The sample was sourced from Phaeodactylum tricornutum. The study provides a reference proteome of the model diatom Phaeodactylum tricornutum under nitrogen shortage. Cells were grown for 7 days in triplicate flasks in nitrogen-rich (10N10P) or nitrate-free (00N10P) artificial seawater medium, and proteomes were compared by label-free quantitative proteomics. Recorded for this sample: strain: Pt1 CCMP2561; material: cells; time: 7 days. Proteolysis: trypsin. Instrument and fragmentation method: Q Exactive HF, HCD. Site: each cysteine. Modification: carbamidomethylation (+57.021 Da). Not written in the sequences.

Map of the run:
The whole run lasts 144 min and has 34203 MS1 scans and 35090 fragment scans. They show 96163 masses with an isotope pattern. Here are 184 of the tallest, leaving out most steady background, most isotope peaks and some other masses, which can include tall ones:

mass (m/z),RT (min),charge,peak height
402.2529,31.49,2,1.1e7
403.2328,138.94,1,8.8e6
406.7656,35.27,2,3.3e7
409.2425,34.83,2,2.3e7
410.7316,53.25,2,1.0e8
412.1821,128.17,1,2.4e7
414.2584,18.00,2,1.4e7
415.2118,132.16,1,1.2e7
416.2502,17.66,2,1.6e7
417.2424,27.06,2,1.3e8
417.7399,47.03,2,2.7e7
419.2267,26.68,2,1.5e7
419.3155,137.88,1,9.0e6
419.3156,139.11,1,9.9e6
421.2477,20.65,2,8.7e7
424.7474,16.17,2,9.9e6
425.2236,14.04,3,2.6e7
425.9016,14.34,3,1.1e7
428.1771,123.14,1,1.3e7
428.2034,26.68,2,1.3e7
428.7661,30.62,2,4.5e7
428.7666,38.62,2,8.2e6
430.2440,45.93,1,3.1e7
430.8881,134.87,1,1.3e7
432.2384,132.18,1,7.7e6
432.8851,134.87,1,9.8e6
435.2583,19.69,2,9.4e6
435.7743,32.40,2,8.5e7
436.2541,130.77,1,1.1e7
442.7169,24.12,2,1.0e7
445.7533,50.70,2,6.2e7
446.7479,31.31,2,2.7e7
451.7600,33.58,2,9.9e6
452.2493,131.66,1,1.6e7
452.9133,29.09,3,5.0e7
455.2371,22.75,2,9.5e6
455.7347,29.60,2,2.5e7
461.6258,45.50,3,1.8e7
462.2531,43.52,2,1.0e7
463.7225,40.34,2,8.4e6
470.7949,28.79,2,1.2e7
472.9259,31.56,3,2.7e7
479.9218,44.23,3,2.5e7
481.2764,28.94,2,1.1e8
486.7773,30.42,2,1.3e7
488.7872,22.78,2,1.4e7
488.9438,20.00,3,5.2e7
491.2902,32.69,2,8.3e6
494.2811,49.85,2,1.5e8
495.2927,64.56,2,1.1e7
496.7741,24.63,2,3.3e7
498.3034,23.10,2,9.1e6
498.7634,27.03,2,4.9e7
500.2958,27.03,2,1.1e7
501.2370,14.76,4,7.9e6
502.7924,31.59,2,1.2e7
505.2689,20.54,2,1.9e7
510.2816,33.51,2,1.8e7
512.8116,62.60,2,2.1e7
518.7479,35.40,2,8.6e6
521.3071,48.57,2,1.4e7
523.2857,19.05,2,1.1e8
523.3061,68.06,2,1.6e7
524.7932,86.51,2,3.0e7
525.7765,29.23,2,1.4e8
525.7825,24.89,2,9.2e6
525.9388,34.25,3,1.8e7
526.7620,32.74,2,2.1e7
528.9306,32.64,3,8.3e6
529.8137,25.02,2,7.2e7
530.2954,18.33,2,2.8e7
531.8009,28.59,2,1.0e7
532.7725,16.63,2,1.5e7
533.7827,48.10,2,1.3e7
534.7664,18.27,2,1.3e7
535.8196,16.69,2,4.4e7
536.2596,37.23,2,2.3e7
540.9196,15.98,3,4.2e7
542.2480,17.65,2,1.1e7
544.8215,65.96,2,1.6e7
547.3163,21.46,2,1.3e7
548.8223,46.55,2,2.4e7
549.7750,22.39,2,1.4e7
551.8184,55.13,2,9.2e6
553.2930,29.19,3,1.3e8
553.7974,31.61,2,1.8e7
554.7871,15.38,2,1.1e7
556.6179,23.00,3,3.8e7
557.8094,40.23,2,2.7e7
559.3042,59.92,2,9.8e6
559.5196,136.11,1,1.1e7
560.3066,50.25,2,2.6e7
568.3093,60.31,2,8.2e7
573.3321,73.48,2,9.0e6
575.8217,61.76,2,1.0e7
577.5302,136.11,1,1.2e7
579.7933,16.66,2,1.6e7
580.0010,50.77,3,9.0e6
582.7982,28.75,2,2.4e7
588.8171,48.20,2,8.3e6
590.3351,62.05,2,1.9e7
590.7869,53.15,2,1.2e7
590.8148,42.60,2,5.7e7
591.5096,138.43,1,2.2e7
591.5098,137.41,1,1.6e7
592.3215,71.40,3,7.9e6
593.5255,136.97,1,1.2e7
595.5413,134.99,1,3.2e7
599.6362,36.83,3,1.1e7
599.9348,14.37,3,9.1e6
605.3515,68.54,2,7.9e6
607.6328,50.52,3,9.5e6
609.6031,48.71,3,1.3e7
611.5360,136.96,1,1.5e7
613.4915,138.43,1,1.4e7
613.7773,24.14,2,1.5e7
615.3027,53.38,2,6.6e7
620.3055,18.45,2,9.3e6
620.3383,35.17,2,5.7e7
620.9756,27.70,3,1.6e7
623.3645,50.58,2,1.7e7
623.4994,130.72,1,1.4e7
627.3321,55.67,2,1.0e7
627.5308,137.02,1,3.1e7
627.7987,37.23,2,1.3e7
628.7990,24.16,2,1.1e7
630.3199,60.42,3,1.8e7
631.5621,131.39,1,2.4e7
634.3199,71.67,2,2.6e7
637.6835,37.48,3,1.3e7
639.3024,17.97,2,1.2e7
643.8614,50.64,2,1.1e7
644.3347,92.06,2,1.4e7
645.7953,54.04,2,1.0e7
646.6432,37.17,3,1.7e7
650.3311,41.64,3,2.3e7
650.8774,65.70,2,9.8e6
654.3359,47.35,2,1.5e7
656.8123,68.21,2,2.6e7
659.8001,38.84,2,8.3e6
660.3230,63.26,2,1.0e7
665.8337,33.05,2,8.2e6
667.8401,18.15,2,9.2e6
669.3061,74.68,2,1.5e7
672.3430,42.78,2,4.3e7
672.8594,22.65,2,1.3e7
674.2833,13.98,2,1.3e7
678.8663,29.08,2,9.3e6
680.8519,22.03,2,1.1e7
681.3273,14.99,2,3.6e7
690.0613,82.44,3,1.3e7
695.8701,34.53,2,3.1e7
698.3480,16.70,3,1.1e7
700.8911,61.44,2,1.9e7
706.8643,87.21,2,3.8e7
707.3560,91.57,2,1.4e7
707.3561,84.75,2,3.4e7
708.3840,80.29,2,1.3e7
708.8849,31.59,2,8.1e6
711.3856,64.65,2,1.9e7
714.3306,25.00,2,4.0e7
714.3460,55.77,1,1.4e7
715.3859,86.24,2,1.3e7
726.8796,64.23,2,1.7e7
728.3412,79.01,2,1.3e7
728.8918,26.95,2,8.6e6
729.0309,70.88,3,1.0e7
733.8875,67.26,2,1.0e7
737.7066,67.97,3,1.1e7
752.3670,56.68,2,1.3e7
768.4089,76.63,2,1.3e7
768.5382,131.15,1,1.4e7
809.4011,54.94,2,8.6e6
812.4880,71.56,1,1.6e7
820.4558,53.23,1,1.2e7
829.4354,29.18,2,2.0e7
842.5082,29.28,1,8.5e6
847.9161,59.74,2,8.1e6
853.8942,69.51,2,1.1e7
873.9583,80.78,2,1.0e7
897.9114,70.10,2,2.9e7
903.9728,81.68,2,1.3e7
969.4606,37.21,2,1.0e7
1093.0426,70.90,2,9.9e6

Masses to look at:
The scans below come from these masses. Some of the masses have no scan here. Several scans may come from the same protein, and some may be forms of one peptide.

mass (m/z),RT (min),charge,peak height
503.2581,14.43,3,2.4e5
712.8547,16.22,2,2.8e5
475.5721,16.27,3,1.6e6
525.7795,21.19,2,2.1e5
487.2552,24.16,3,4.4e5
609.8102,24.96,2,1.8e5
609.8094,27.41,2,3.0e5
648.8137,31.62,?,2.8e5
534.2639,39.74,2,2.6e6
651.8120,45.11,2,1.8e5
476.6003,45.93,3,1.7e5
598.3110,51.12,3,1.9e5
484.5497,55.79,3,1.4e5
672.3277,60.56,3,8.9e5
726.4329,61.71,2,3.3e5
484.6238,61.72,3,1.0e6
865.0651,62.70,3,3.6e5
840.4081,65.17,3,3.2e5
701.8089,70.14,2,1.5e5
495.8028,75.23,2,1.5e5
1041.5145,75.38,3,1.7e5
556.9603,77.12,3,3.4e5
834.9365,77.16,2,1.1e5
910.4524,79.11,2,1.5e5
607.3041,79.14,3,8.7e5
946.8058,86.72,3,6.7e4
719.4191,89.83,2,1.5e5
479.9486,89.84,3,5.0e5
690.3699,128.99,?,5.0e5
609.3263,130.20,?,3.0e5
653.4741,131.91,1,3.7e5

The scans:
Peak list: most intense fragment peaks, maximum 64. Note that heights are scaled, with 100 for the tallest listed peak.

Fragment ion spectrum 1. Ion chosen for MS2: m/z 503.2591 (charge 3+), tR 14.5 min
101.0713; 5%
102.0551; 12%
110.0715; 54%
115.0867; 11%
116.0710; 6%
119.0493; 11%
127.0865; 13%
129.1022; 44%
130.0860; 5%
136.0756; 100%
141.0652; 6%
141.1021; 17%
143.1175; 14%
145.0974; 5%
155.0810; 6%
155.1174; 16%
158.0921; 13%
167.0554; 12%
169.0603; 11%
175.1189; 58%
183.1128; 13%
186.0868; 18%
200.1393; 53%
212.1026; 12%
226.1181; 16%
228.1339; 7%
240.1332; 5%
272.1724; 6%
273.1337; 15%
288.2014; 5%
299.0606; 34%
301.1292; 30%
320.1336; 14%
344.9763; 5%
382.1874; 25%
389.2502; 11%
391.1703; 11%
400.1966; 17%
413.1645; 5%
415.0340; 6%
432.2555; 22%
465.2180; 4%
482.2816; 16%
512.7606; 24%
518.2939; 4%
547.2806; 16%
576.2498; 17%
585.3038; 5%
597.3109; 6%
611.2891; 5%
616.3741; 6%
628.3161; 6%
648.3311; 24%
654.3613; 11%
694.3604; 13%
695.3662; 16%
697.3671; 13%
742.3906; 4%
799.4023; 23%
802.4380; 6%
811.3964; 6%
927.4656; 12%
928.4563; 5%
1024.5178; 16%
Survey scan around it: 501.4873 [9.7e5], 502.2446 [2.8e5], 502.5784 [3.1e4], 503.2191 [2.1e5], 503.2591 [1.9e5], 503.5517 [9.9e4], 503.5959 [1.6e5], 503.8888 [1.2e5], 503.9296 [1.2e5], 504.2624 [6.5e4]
Peak annotations: [(101.07, "immonium Q"), (102.06, "immonium E"), (110.07, "immonium H"), (158.09, "y1-NH3"), (175.12, "y1"), (200.14, "a2"), (228.13, "b2"), (512.76, "y9++"), (518.29, "y4"), (697.37, "y13++"), (742.39, "y6"), (799.40, "y7"), (927.47, "y8"), (1024.52, "y9")]
Peptide call: NIANAPQGSHTIER
Confidence in the match: very strong

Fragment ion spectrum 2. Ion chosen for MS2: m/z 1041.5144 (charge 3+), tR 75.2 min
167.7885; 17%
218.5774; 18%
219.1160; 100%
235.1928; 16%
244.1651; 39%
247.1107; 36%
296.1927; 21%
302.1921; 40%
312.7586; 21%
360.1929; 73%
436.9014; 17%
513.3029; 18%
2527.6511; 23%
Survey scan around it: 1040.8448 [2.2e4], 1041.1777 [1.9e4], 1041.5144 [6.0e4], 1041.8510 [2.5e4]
Peak annotations: [(219.12, "a2"), (244.17, "y2"), (247.11, "b2"), (360.19, "b3"), (513.30, "y5")]
Peptide call: M[+15.9949]VIAGAGAIDHDQLCGLASQHFGELPTAPK at M+2
Confidence in the match: weak

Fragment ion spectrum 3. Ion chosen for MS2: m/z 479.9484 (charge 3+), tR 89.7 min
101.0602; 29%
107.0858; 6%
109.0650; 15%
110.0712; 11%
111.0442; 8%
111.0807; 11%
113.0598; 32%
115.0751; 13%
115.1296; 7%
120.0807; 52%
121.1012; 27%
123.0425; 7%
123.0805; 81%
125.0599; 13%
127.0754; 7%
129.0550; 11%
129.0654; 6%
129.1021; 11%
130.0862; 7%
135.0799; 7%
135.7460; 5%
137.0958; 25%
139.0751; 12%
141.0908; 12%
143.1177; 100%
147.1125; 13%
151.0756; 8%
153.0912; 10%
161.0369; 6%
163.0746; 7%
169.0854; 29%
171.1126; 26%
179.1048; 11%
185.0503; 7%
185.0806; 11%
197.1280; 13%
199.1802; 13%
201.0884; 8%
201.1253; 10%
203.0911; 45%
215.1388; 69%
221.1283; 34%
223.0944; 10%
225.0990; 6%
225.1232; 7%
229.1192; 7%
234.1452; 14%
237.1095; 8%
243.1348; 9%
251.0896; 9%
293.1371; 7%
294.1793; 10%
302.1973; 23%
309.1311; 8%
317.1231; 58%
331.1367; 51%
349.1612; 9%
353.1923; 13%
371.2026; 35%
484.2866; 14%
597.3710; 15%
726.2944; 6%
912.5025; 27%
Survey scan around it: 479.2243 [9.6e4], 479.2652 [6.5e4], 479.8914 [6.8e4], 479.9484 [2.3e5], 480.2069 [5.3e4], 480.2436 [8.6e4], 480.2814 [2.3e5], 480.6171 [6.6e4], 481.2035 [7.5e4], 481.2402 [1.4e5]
Peak annotations: [(110.07, "immonium H"), (129.10, "y1-H2O"), (130.09, "y1-NH3"), (143.12, "a2"), (147.11, "y1"), (171.11, "b2"), (234.15, "y2"), (353.19, "y3-H2O"), (371.20, "y3"), (484.29, "y4"), (597.37, "y5")]
Peptide call: AVEILSDILLHSK
Confidence in the match: very strong

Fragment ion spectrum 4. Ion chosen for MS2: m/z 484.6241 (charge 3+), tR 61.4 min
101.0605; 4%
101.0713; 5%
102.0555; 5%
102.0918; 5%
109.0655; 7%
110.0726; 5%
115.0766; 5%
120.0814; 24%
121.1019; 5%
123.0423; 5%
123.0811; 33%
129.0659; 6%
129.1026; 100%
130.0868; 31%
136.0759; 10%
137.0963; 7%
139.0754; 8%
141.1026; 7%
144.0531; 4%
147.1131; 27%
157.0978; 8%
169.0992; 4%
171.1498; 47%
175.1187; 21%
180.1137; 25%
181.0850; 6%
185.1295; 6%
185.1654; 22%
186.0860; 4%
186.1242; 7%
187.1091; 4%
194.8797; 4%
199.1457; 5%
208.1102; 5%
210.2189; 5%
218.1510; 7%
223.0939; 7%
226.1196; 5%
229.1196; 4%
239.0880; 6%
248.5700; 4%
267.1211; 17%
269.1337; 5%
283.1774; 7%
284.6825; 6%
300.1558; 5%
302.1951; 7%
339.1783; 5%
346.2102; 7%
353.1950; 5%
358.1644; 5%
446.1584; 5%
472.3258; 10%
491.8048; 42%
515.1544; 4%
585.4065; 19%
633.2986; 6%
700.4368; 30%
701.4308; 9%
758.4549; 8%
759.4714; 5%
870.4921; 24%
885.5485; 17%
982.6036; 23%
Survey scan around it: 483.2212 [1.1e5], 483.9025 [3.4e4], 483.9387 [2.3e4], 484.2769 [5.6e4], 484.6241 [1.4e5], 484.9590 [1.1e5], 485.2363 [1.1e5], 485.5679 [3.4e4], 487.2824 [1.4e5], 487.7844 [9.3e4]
Peak annotations: [(171.15, "a2"), (175.12, "y1"), (199.15, "b2"), (283.18, "int PGK"), (300.16, "int DIA"), (472.33, "y4"), (491.80, "y9++"), (585.41, "y5"), (700.44, "y6"), (885.55, "y8"), (982.60, "y9")]
Peptide call: VVGVDPGKDIAILR
Confidence in the match: very strong

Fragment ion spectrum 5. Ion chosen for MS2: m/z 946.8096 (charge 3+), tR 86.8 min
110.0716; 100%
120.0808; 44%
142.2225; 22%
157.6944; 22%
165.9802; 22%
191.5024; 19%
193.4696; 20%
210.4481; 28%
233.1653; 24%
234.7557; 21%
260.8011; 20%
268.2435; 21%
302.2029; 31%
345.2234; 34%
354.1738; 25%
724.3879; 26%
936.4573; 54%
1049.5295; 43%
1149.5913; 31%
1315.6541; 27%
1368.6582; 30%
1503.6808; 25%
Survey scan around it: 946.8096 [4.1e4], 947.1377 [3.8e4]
Peak annotations: [(110.07, "immonium H"), (120.08, "immonium F"), (233.17, "a2"), (354.17, "y5-NH3++"), (724.39, "y5"), (936.46, "y7"), (1049.53, "y8"), (1315.65, "y10")]
Peptide call: FINDQDHALAAVGGIHELPDYTWVR at M+1
Confidence in the match: weak

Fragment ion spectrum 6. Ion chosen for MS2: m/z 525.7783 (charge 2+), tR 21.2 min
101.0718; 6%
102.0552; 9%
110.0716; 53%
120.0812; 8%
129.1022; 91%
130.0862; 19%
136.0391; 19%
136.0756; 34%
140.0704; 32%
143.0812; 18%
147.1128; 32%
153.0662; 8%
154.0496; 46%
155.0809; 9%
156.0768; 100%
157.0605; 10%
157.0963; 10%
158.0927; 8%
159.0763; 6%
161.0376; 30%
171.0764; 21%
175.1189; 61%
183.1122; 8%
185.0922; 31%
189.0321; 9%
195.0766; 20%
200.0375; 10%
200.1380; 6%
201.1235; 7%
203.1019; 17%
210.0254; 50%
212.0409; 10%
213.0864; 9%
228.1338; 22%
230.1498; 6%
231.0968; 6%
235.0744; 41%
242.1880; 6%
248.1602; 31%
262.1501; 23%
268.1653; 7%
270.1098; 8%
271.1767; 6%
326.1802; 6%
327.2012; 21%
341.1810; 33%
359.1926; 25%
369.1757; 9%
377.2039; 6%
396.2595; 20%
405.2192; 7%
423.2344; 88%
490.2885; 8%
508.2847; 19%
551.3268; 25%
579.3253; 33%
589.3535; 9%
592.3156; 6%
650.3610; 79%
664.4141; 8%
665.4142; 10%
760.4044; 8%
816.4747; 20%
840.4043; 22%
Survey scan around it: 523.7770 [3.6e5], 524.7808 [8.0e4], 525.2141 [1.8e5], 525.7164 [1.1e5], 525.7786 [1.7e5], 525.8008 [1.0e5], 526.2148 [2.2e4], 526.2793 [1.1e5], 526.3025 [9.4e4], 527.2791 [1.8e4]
Peak annotations: [(101.07, "immonium Q"), (102.06, "immonium E"), (129.10, "y1-H2O"), (130.09, "y1-NH3"), (147.11, "y1"), (171.08, "b2-CH4SO"), (230.15, "y2-H2O"), (235.07, "b2"), (248.16, "y2"), (359.19, "y3-H2O"), (377.20, "y3"), (490.29, "y4"), (589.35, "y5"), (816.47, "y7")]
Peptide call: SM[+15.9949]VQVLETK
Confidence in the match: strong

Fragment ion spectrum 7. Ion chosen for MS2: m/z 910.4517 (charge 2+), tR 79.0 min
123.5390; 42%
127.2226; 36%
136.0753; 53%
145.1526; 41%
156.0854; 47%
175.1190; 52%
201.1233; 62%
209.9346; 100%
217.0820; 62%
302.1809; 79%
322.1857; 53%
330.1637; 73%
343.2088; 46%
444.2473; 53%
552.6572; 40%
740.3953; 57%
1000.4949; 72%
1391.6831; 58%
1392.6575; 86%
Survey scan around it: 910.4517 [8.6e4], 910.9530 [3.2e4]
Peak annotations: [(136.08, "immonium Y"), (175.12, "y1"), (217.08, "b2"), (330.16, "b3"), (343.21, "y3"), (1000.49, "y8")]
Peptide call: TDLVDYIQQHYTAPR
Confidence in the match: strong

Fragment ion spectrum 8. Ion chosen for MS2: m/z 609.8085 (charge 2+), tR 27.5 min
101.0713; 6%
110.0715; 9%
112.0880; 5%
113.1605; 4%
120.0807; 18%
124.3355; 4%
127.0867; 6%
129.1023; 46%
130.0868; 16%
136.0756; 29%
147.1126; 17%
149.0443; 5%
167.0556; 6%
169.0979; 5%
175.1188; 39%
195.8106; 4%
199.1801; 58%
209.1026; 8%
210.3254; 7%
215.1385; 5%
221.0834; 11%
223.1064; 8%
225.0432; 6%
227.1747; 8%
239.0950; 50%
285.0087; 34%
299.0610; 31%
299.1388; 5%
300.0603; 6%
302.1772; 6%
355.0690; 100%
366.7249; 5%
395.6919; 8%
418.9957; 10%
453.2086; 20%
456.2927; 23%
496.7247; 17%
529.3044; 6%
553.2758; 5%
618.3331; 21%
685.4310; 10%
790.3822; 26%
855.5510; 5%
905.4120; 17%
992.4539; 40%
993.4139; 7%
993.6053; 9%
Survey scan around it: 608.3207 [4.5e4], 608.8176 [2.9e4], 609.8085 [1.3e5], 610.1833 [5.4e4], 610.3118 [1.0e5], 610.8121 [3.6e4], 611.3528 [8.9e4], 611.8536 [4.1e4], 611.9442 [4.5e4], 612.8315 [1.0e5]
Peak annotations: no assignments
Peptide call: unassigned

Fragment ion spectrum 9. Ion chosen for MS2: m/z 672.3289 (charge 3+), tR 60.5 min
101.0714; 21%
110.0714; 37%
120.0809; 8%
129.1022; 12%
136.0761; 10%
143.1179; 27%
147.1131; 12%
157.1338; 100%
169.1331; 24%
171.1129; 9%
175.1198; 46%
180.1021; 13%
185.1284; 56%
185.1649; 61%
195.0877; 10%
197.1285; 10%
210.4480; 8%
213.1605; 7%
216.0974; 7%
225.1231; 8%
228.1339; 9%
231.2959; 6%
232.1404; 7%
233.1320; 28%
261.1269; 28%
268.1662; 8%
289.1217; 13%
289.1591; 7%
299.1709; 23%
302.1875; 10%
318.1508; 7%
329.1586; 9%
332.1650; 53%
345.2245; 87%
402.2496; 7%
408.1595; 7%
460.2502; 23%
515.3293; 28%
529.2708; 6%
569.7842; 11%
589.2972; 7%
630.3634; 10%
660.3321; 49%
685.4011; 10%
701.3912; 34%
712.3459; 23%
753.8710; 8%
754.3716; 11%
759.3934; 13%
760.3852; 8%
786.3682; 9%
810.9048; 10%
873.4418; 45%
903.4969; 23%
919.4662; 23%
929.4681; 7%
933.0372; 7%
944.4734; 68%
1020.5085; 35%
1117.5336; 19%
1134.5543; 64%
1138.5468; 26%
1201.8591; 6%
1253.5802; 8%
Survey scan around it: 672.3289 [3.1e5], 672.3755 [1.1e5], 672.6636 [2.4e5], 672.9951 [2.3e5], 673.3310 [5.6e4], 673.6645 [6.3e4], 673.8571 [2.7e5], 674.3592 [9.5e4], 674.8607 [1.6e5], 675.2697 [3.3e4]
Peak annotations: [(110.07, "immonium H"), (143.12, "int GL-CO"), (157.13, "a2"), (171.11, "int GL"), (175.12, "y1"), (185.13, "b2"), (195.09, "int GH"), (232.14, "y2"), (233.13, "int IM[+15.9949]-CO"), (261.13, "int IM[+15.9949]"), (268.17, "b3-CH4SO"), (318.15, "int LM[+15.9949]G"), (332.17, "b3"), (345.22, "y3"), (408.16, "int M[+15.9949]LM[+15.9949]"), (460.25, "y4"), (569.78, "y11++"), (589.30, "y5"), (660.33, "y6"), (712.35, "y14++"), (759.39, "y7"), (873.44, "y8"), (944.47, "y9"), (1138.55, "y11"), (1253.58, "y12")]
Peptide call: AIM[+15.9949]LM[+15.9949]GLDGHANVAEDIGR
Confidence in the match: very strong

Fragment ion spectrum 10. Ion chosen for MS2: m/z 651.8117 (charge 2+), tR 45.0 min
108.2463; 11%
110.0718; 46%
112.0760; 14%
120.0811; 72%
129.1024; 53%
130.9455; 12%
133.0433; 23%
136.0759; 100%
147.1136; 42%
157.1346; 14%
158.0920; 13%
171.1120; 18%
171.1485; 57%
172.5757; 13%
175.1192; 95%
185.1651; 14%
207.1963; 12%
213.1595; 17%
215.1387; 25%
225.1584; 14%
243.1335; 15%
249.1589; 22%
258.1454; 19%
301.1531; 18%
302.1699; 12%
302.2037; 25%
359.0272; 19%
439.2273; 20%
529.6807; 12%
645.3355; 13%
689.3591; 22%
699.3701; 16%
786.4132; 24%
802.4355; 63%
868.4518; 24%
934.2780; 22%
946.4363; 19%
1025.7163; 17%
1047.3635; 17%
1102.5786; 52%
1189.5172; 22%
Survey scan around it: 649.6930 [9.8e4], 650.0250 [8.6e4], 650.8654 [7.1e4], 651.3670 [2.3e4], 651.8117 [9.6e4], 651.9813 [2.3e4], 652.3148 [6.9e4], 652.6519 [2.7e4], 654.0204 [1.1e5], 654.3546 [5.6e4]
Peak annotations: [(120.08, "immonium F"), (133.04, "immonium C(cam)"), (136.08, "immonium Y"), (158.09, "y1-NH3"), (175.12, "y1"), (215.14, "a2"), (243.13, "b2"), (439.23, "y3"), (699.37, "y5"), (786.41, "y6"), (946.44, "y7"), (1189.52, "y9")]
Peptide call: IENCSFLYTR
Confidence in the match: very strong

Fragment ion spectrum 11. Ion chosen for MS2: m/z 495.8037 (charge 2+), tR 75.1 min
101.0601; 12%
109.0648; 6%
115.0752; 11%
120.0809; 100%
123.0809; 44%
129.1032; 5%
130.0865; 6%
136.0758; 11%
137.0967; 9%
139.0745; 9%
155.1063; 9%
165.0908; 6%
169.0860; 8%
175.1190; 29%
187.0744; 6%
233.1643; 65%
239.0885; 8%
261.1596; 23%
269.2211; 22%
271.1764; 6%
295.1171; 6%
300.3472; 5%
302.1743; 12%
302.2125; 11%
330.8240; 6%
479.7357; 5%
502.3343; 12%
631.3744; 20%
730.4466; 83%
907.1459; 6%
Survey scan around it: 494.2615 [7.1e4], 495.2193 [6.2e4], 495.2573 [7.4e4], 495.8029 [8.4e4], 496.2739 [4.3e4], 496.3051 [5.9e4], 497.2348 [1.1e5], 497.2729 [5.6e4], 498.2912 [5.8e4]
Peak annotations: [(120.08, "immonium F"), (175.12, "y1"), (233.16, "a2"), (261.16, "b2"), (271.18, "y2-NH3"), (502.33, "y4"), (631.37, "y5"), (730.45, "y6")]
Peptide call: FIVETLIR
Confidence in the match: very strong

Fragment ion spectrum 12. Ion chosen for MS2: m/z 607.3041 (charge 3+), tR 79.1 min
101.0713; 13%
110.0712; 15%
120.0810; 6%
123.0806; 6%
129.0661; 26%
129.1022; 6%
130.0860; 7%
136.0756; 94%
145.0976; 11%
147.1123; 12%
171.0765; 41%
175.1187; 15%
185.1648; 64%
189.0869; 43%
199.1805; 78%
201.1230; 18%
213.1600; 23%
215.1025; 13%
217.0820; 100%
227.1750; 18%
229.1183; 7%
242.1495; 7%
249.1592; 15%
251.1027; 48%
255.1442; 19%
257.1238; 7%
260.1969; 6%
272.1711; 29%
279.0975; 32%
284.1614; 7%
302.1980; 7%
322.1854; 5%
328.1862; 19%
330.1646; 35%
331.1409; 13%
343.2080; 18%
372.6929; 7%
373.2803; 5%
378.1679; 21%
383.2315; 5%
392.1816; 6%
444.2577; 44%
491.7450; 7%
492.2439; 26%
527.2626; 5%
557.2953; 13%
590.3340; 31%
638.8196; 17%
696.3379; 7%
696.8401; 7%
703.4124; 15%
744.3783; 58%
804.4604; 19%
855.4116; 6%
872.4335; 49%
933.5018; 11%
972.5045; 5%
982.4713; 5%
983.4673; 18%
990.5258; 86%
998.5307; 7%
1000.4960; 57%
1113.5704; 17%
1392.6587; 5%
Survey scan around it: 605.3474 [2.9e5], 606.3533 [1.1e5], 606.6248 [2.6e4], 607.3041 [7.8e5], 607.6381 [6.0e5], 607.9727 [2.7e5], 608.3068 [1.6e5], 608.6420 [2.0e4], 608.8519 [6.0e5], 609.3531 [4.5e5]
Same neutral mass as scan 7, in a different charge state and at about the same time. Recurring here: scan 7's b2, b3, y1, y3 and y8.
Peak annotations: [(101.07, "immonium Q"), (110.07, "immonium H"), (136.08, "immonium Y"), (175.12, "y1"), (185.16, "int LV-CO"), (189.09, "a2"), (201.12, "int DL-CO"), (213.16, "int LV"), (215.10, "int VD"), (217.08, "b2"), (229.12, "int DL"), (242.15, "int IQ"), (251.10, "int DY-CO"), (255.14, "y2-NH3"), (257.12, "int QQ"), (272.17, "y2"), (279.10, "int DY"), (328.19, "int DLV"), (330.16, "b3"), (343.21, "y3"), (372.69, "y6++"), (378.17, "int VDY"), (392.18, "int DYI"), (444.26, "y4"), (491.75, "y8-H2O++"), (557.30, "y9++"), (638.82, "y10++"), (696.34, "y11++"), (696.84, "y11++ isotope"), (744.38, "y6"), (855.41, "y7-NH3"), (872.43, "y7"), (983.47, "y8-NH3"), (1000.50, "y8"), (1113.57, "y9")]
Peptide call: TDLVDYIQQHYTAPR
Confidence in the match: very strong

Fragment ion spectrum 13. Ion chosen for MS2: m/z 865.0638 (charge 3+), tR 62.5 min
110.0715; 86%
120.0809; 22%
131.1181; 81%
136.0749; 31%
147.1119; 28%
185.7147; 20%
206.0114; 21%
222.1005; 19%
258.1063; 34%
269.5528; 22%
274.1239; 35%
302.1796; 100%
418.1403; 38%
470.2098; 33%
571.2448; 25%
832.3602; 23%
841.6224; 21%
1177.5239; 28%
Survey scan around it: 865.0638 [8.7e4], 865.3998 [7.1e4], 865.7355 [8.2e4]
Peak annotations: [(110.07, "immonium H"), (120.08, "immonium F"), (136.07, "immonium Y"), (147.11, "y1"), (258.11, "int QE"), (274.12, "b2"), (470.21, "y3"), (571.24, "y4"), (832.36, "y6")]
Peptide call: LCQEVAEHELAHSVSAFNTCYK
Confidence in the match: weak

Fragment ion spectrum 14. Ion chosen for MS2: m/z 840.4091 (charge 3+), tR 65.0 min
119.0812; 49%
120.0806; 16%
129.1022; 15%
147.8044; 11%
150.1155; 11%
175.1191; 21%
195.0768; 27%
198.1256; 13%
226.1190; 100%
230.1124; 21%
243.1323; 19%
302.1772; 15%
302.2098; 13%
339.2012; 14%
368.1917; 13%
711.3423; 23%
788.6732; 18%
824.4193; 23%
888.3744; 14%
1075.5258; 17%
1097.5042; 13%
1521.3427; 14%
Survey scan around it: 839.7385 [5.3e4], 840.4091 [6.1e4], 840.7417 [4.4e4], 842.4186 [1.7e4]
Peak annotations: [(175.12, "y1"), (230.11, "b2"), (339.20, "int PQL"), (711.34, "y6"), (824.42, "y7"), (1075.53, "y10")]
Peptide call: TQPQLELEIENM[+15.9949]GGHLNAYTSR at M+2
Confidence in the match: weak

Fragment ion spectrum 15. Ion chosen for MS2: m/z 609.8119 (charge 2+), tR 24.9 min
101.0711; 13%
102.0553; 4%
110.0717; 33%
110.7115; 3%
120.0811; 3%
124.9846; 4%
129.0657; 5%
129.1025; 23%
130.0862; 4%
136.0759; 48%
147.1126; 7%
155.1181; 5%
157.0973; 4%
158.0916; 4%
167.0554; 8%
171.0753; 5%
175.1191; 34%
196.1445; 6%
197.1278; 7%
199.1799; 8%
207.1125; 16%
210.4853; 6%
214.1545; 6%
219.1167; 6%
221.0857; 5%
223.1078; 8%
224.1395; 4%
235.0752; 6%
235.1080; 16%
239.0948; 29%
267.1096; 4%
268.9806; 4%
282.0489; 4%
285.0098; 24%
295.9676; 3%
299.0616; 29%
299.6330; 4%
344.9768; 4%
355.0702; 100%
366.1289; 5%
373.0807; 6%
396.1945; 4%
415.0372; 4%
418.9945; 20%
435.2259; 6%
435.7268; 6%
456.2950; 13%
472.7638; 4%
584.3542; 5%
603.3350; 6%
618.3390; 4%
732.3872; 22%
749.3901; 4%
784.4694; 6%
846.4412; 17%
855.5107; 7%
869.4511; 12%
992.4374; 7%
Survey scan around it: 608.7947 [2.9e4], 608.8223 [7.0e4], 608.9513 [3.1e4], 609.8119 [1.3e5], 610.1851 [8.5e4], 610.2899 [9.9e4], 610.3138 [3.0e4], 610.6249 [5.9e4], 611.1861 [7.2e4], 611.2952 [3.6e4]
Peak annotations: [(101.07, "immonium Q"), (102.06, "immonium E"), (158.09, "y1-NH3"), (171.08, "b2-CH4SO"), (175.12, "y1"), (235.08, "b2"), (456.30, "y4"), (584.35, "y5"), (784.47, "y7"), (855.51, "y8")]
Peptide call: M[+15.9949]SEASIQPALR
Confidence in the match: strong

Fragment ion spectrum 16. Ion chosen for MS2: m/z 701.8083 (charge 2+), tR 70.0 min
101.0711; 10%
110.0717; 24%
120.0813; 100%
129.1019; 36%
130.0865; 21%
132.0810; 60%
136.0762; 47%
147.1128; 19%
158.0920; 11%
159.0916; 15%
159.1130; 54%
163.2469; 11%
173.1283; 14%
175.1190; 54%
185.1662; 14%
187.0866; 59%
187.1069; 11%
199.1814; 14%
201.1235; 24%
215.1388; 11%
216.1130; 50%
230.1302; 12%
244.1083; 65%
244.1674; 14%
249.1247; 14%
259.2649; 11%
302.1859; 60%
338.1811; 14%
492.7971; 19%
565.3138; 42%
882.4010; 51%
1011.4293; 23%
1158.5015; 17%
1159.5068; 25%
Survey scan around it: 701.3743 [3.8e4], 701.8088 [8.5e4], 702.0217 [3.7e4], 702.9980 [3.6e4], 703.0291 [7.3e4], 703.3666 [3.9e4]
Peak annotations: [(120.08, "immonium F"), (158.09, "y1-NH3"), (159.09, "immonium W"), (175.12, "y1"), (216.11, "a2"), (244.11, "b2"), (565.31, "y5"), (882.40, "y8"), (1011.43, "y9"), (1158.50, "y10"), (1159.51, "y10 isotope")]
Peptide call: GWFESDDAFATR at M+1
Confidence in the match: strong

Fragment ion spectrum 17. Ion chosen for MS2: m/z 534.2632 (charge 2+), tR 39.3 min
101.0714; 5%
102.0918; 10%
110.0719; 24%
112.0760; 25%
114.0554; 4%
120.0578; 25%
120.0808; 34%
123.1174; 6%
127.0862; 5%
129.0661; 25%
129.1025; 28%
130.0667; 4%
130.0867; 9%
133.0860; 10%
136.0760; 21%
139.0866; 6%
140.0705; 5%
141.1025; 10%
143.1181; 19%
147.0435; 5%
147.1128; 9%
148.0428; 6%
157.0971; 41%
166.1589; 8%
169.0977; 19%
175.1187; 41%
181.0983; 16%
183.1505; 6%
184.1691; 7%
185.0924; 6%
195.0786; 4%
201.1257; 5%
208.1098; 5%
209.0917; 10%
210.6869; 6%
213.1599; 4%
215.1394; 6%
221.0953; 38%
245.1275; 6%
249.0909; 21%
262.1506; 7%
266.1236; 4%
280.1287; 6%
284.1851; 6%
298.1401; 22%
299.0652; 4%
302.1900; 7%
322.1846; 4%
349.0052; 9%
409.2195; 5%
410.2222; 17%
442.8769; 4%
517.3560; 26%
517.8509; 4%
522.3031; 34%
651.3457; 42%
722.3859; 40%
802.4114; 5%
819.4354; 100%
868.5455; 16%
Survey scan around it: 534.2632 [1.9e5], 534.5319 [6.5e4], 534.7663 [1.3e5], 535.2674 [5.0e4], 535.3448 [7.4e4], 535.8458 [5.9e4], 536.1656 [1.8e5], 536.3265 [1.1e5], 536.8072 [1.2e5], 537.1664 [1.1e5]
Peak annotations: [(120.08, "immonium F"), (141.10, "int PA-CO"), (169.10, "int PA"), (175.12, "y1"), (185.09, "b2-CH4SO"), (221.10, "a2"), (245.13, "y2-NH3"), (249.09, "b2"), (262.15, "y2"), (280.13, "int PAE-H2O"), (298.14, "int PAE"), (409.22, "y3"), (410.22, "y7++"), (522.30, "y4"), (651.35, "y5"), (722.39, "y6"), (802.41, "y7-NH3"), (819.44, "y7")]
Peptide call: M[+15.9949]TPAEIFSR
Confidence in the match: very strong

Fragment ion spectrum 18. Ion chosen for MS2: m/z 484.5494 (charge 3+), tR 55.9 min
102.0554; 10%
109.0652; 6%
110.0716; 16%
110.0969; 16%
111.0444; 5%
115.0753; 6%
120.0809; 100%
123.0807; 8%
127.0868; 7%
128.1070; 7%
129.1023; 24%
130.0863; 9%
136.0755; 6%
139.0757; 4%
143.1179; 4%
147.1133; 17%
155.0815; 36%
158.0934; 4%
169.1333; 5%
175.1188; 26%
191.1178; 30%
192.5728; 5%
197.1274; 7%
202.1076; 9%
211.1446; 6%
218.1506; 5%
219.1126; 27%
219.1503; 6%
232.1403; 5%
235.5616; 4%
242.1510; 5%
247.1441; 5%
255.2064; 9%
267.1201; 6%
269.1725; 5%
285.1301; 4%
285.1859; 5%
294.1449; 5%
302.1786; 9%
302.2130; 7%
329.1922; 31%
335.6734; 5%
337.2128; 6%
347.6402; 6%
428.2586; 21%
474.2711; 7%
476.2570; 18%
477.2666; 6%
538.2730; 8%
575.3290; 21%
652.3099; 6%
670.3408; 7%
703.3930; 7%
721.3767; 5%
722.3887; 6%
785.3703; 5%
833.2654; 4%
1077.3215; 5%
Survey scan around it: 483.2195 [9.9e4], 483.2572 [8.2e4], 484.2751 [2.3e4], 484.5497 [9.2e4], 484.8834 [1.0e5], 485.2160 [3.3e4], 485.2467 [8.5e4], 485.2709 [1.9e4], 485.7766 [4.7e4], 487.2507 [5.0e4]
Peak annotations: no assignments
Peptide call: none found

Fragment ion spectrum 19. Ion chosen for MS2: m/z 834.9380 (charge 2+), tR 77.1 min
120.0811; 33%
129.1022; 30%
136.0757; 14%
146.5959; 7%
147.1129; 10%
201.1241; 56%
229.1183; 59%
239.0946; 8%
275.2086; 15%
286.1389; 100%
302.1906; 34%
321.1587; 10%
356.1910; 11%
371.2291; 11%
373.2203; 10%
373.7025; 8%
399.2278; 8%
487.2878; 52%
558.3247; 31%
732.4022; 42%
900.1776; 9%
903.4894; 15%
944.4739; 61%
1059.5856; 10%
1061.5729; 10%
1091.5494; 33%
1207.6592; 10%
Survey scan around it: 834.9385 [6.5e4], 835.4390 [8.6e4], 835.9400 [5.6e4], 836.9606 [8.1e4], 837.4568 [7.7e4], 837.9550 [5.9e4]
Peak annotations: [(120.08, "immonium F"), (129.10, "y1-H2O"), (136.08, "immonium Y"), (147.11, "y1"), (201.12, "a2"), (229.12, "b2"), (275.21, "y2"), (286.14, "b3"), (371.23, "a4"), (399.23, "b4"), (487.29, "y4"), (558.32, "y5"), (903.49, "y8-CH4SO"), (1059.59, "y10-CH4SO")]
Peptide call: DIGLFGVYM[+15.9949]VAPDKK
Confidence in the match: very strong

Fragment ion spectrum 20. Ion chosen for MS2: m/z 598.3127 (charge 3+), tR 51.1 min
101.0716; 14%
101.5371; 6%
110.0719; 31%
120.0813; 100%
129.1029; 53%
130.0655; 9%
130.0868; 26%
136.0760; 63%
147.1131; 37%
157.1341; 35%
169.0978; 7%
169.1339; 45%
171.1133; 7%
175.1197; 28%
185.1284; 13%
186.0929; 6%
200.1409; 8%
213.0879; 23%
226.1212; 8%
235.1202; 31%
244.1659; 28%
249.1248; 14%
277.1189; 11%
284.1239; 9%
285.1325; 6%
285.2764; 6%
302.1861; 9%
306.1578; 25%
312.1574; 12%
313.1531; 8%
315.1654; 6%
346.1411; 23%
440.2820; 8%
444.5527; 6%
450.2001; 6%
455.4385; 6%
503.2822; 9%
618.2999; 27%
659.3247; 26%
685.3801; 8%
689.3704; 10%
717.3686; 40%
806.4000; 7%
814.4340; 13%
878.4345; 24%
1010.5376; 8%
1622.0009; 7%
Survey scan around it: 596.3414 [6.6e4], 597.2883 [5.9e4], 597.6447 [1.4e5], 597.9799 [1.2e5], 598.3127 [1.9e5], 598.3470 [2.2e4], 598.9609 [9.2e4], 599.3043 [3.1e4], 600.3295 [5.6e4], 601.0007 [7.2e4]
Peak annotations: [(101.07, "immonium Q"), (110.07, "immonium H"), (129.10, "y1-H2O"), (130.09, "y1-NH3"), (147.11, "y1"), (169.10, "b2"), (306.16, "b3"), (312.16, "int PVD"), (313.15, "int PSQ"), (315.17, "y3-H2O"), (503.28, "y5"), (618.30, "b6"), (689.37, "a7"), (717.37, "b7"), (814.43, "b8"), (878.43, "y8")]
Peptide call: APHPSQVPVDIM[+15.9949]GLADK at M+2
Confidence in the match: very strong

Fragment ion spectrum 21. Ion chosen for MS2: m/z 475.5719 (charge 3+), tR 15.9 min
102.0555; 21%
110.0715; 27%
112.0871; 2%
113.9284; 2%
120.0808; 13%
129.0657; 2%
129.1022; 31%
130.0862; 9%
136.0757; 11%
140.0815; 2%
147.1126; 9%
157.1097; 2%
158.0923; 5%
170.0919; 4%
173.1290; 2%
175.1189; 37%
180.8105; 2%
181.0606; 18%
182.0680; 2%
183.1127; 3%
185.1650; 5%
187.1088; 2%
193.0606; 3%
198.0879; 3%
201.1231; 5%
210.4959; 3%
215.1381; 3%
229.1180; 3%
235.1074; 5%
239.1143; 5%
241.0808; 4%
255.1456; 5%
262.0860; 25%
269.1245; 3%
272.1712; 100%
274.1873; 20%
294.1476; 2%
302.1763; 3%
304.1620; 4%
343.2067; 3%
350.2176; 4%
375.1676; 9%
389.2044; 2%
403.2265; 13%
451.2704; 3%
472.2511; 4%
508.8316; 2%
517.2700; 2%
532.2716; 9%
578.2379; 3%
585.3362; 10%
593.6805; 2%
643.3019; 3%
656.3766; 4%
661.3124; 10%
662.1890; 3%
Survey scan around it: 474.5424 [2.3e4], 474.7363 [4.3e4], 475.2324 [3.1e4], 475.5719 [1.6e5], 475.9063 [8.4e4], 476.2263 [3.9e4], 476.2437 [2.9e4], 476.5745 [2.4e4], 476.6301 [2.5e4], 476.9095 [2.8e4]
Peak annotations: [(102.06, "immonium E"), (110.07, "immonium H"), (112.09, "immonium R-NH3"), (157.11, "y1-H2O"), (158.09, "y1-NH3"), (175.12, "y1"), (185.17, "a2"), (304.16, "y2"), (350.22, "b3"), (403.23, "y3"), (451.27, "b4"), (532.27, "y4"), (643.30, "y5-H2O"), (661.31, "y5")]
Peptide call: LVHTPSEEEVER
Confidence in the match: very strong

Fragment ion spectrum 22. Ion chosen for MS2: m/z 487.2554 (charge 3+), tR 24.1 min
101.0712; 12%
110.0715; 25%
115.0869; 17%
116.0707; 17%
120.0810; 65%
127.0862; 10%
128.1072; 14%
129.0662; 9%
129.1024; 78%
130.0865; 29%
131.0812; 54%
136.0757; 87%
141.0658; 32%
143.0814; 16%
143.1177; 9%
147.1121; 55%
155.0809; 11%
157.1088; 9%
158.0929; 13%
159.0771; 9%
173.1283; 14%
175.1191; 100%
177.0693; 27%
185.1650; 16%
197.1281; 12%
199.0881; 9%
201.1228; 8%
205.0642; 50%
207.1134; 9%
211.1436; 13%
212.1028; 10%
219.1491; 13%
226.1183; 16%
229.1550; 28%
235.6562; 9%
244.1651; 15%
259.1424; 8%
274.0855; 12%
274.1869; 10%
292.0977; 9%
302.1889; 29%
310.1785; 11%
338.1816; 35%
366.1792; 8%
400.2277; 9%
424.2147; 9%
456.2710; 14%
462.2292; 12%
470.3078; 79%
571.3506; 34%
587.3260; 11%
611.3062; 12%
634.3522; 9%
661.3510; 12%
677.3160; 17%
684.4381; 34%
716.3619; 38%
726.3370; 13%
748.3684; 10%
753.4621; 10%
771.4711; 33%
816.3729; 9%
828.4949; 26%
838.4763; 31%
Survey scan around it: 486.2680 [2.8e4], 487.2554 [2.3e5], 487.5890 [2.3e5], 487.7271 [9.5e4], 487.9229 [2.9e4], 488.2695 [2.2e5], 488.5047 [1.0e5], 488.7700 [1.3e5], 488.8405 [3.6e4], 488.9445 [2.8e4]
Peak annotations: [(101.07, "immonium Q"), (115.09, "a2"), (129.10, "y1-H2O"), (130.09, "y1-NH3"), (131.08, "y2++"), (143.08, "b2"), (147.11, "y1"), (212.10, "b3-H2O"), (462.23, "y4"), (677.32, "y6")]
Peptide call: AASAVQALASQSNNK
Confidence in the match: moderate

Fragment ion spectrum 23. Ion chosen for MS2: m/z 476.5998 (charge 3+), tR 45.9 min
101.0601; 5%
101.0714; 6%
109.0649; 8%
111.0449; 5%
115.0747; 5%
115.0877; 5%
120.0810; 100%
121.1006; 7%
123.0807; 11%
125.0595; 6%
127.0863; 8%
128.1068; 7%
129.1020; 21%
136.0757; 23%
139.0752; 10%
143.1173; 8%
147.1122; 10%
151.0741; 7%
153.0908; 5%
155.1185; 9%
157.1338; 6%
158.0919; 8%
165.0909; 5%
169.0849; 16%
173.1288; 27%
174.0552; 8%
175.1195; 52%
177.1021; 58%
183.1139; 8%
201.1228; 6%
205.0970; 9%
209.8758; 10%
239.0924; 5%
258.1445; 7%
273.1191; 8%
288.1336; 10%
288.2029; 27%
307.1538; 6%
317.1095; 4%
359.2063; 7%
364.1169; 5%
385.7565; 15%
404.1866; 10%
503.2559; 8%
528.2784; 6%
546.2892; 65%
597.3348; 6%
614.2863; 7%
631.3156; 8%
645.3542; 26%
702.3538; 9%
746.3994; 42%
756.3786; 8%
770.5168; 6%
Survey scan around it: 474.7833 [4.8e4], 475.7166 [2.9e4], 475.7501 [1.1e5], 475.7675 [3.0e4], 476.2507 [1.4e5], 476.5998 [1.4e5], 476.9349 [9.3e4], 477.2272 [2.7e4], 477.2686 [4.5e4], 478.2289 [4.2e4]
Peak annotations: [(101.07, "immonium Q"), (158.09, "y1-NH3"), (175.12, "y1"), (258.14, "b2"), (273.12, "y2-NH3"), (307.15, "y5-H2O++"), (404.19, "y3"), (503.26, "y4"), (614.29, "y5-NH3"), (631.32, "y5"), (702.35, "y6")]
Peptide call: EKIELLAQVNDR
Confidence in the match: strong

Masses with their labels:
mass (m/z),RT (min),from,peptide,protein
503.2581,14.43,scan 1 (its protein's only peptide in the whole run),NIANAPQGSHTIER,Zinc finger ZPR1-type domain-containing protein (A0A8J9SY57) (rests on one peptide)
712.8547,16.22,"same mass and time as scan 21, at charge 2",LVHTPSEEEVER,mitochondrial processing peptidase (B7G150)
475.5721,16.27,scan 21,LVHTPSEEEVER,mitochondrial processing peptidase (B7G150)
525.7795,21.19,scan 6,SM[+15.9949]VQVLETK,Uncharacterized protein (B7FY95)
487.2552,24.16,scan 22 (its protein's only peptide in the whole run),AASAVQALASQSNNK (uncertain),"Heterogeneous nuclear ribonucleoprotein Q acidic domain-containing protein (A0A8J9TKT4), if the peptide is right (rests on one peptide)"
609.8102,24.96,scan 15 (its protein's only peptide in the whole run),M[+15.9949]SEASIQPALR,Signal recognition particle SRP54 helical bundle domain-containing protein (A0A8J9X633) (rests on one peptide)
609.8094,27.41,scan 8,unlabelled,-
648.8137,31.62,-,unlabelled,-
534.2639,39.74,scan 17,M[+15.9949]TPAEIFSR,mitochondrial processing peptidase (B7G150)
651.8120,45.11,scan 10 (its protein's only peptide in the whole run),IENCSFLYTR,AP2mu (rests on one peptide)
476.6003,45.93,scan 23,EKIELLAQVNDR,Uncharacterized protein (B7FY95)
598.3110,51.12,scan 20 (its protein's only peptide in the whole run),APHPSQVPVDIM[+15.9949]GLADK at M+2,Heterogeneous nuclear ribonucleoprotein Q acidic domain-containing protein (A0A8J9TKT4) (rests on one peptide)
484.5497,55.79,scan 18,unlabelled,-
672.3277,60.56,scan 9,AIM[+15.9949]LM[+15.9949]GLDGHANVAEDIGR,mitochondrial processing peptidase (B7G150)
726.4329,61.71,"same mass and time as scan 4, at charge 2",VVGVDPGKDIAILR,PDZ domain-containing protein (A0A8J9WZH8)
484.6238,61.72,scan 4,VVGVDPGKDIAILR,PDZ domain-containing protein (A0A8J9WZH8)
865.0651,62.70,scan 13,LCQEVAEHELAHSVSAFNTCYK (uncertain),"mitochondrial processing peptidase (B7G150), if the peptide is right"
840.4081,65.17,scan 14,TQPQLELEIENM[+15.9949]GGHLNAYTSR at M+2 (uncertain),"mitochondrial processing peptidase (B7G150), if the peptide is right"
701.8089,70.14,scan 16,GWFESDDAFATR at M+1,Uncharacterized protein (B7FY95)
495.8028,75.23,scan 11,FIVETLIR,PDZ domain-containing protein (A0A8J9WZH8)
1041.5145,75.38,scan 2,M[+15.9949]VIAGAGAIDHDQLCGLASQHFGELPTAPK at M+2 (uncertain),"mitochondrial processing peptidase (B7G150), if the peptide is right"
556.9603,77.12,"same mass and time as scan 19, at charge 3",DIGLFGVYM[+15.9949]VAPDKK,mitochondrial processing peptidase (B7G150)
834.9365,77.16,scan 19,DIGLFGVYM[+15.9949]VAPDKK,mitochondrial processing peptidase (B7G150)
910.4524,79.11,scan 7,TDLVDYIQQHYTAPR,mitochondrial processing peptidase (B7G150)
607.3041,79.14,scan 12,TDLVDYIQQHYTAPR,mitochondrial processing peptidase (B7G150)
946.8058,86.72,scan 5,FINDQDHALAAVGGIHELPDYTWVR at M+1 (uncertain),"mitochondrial processing peptidase (B7G150), if the peptide is right"
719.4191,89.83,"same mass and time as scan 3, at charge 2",AVEILSDILLHSK,mitochondrial processing peptidase (B7G150)
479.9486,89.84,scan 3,AVEILSDILLHSK,mitochondrial processing peptidase (B7G150)
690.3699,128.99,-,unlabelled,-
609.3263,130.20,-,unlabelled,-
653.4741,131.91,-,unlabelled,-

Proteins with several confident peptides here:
- Scans 3, 7, 9, 12, 17, 19 and 21: 6 peptides of mitochondrial processing peptidase (PHATRDRAFT_20787, B7G150). These scans cover residues 136-148, 207-221, 343-357, 372-383, 390-408 and 417-425 of its 473 residues. Scans 2, 5, 13 and 14 may belong here too.
- Scans 4 and 11: 2 peptides of PDZ domain-containing protein (PTTT1_LOCUS6723, A0A8J9WZH8). These scans cover residues 195-208 and 320-327 of its 466 residues.
- Scans 6, 16 and 23: 3 peptides of Uncharacterized protein (PHATRDRAFT_45609, B7FY95). These scans cover residues 174-182, 229-240 and 343-354 of its 425 residues.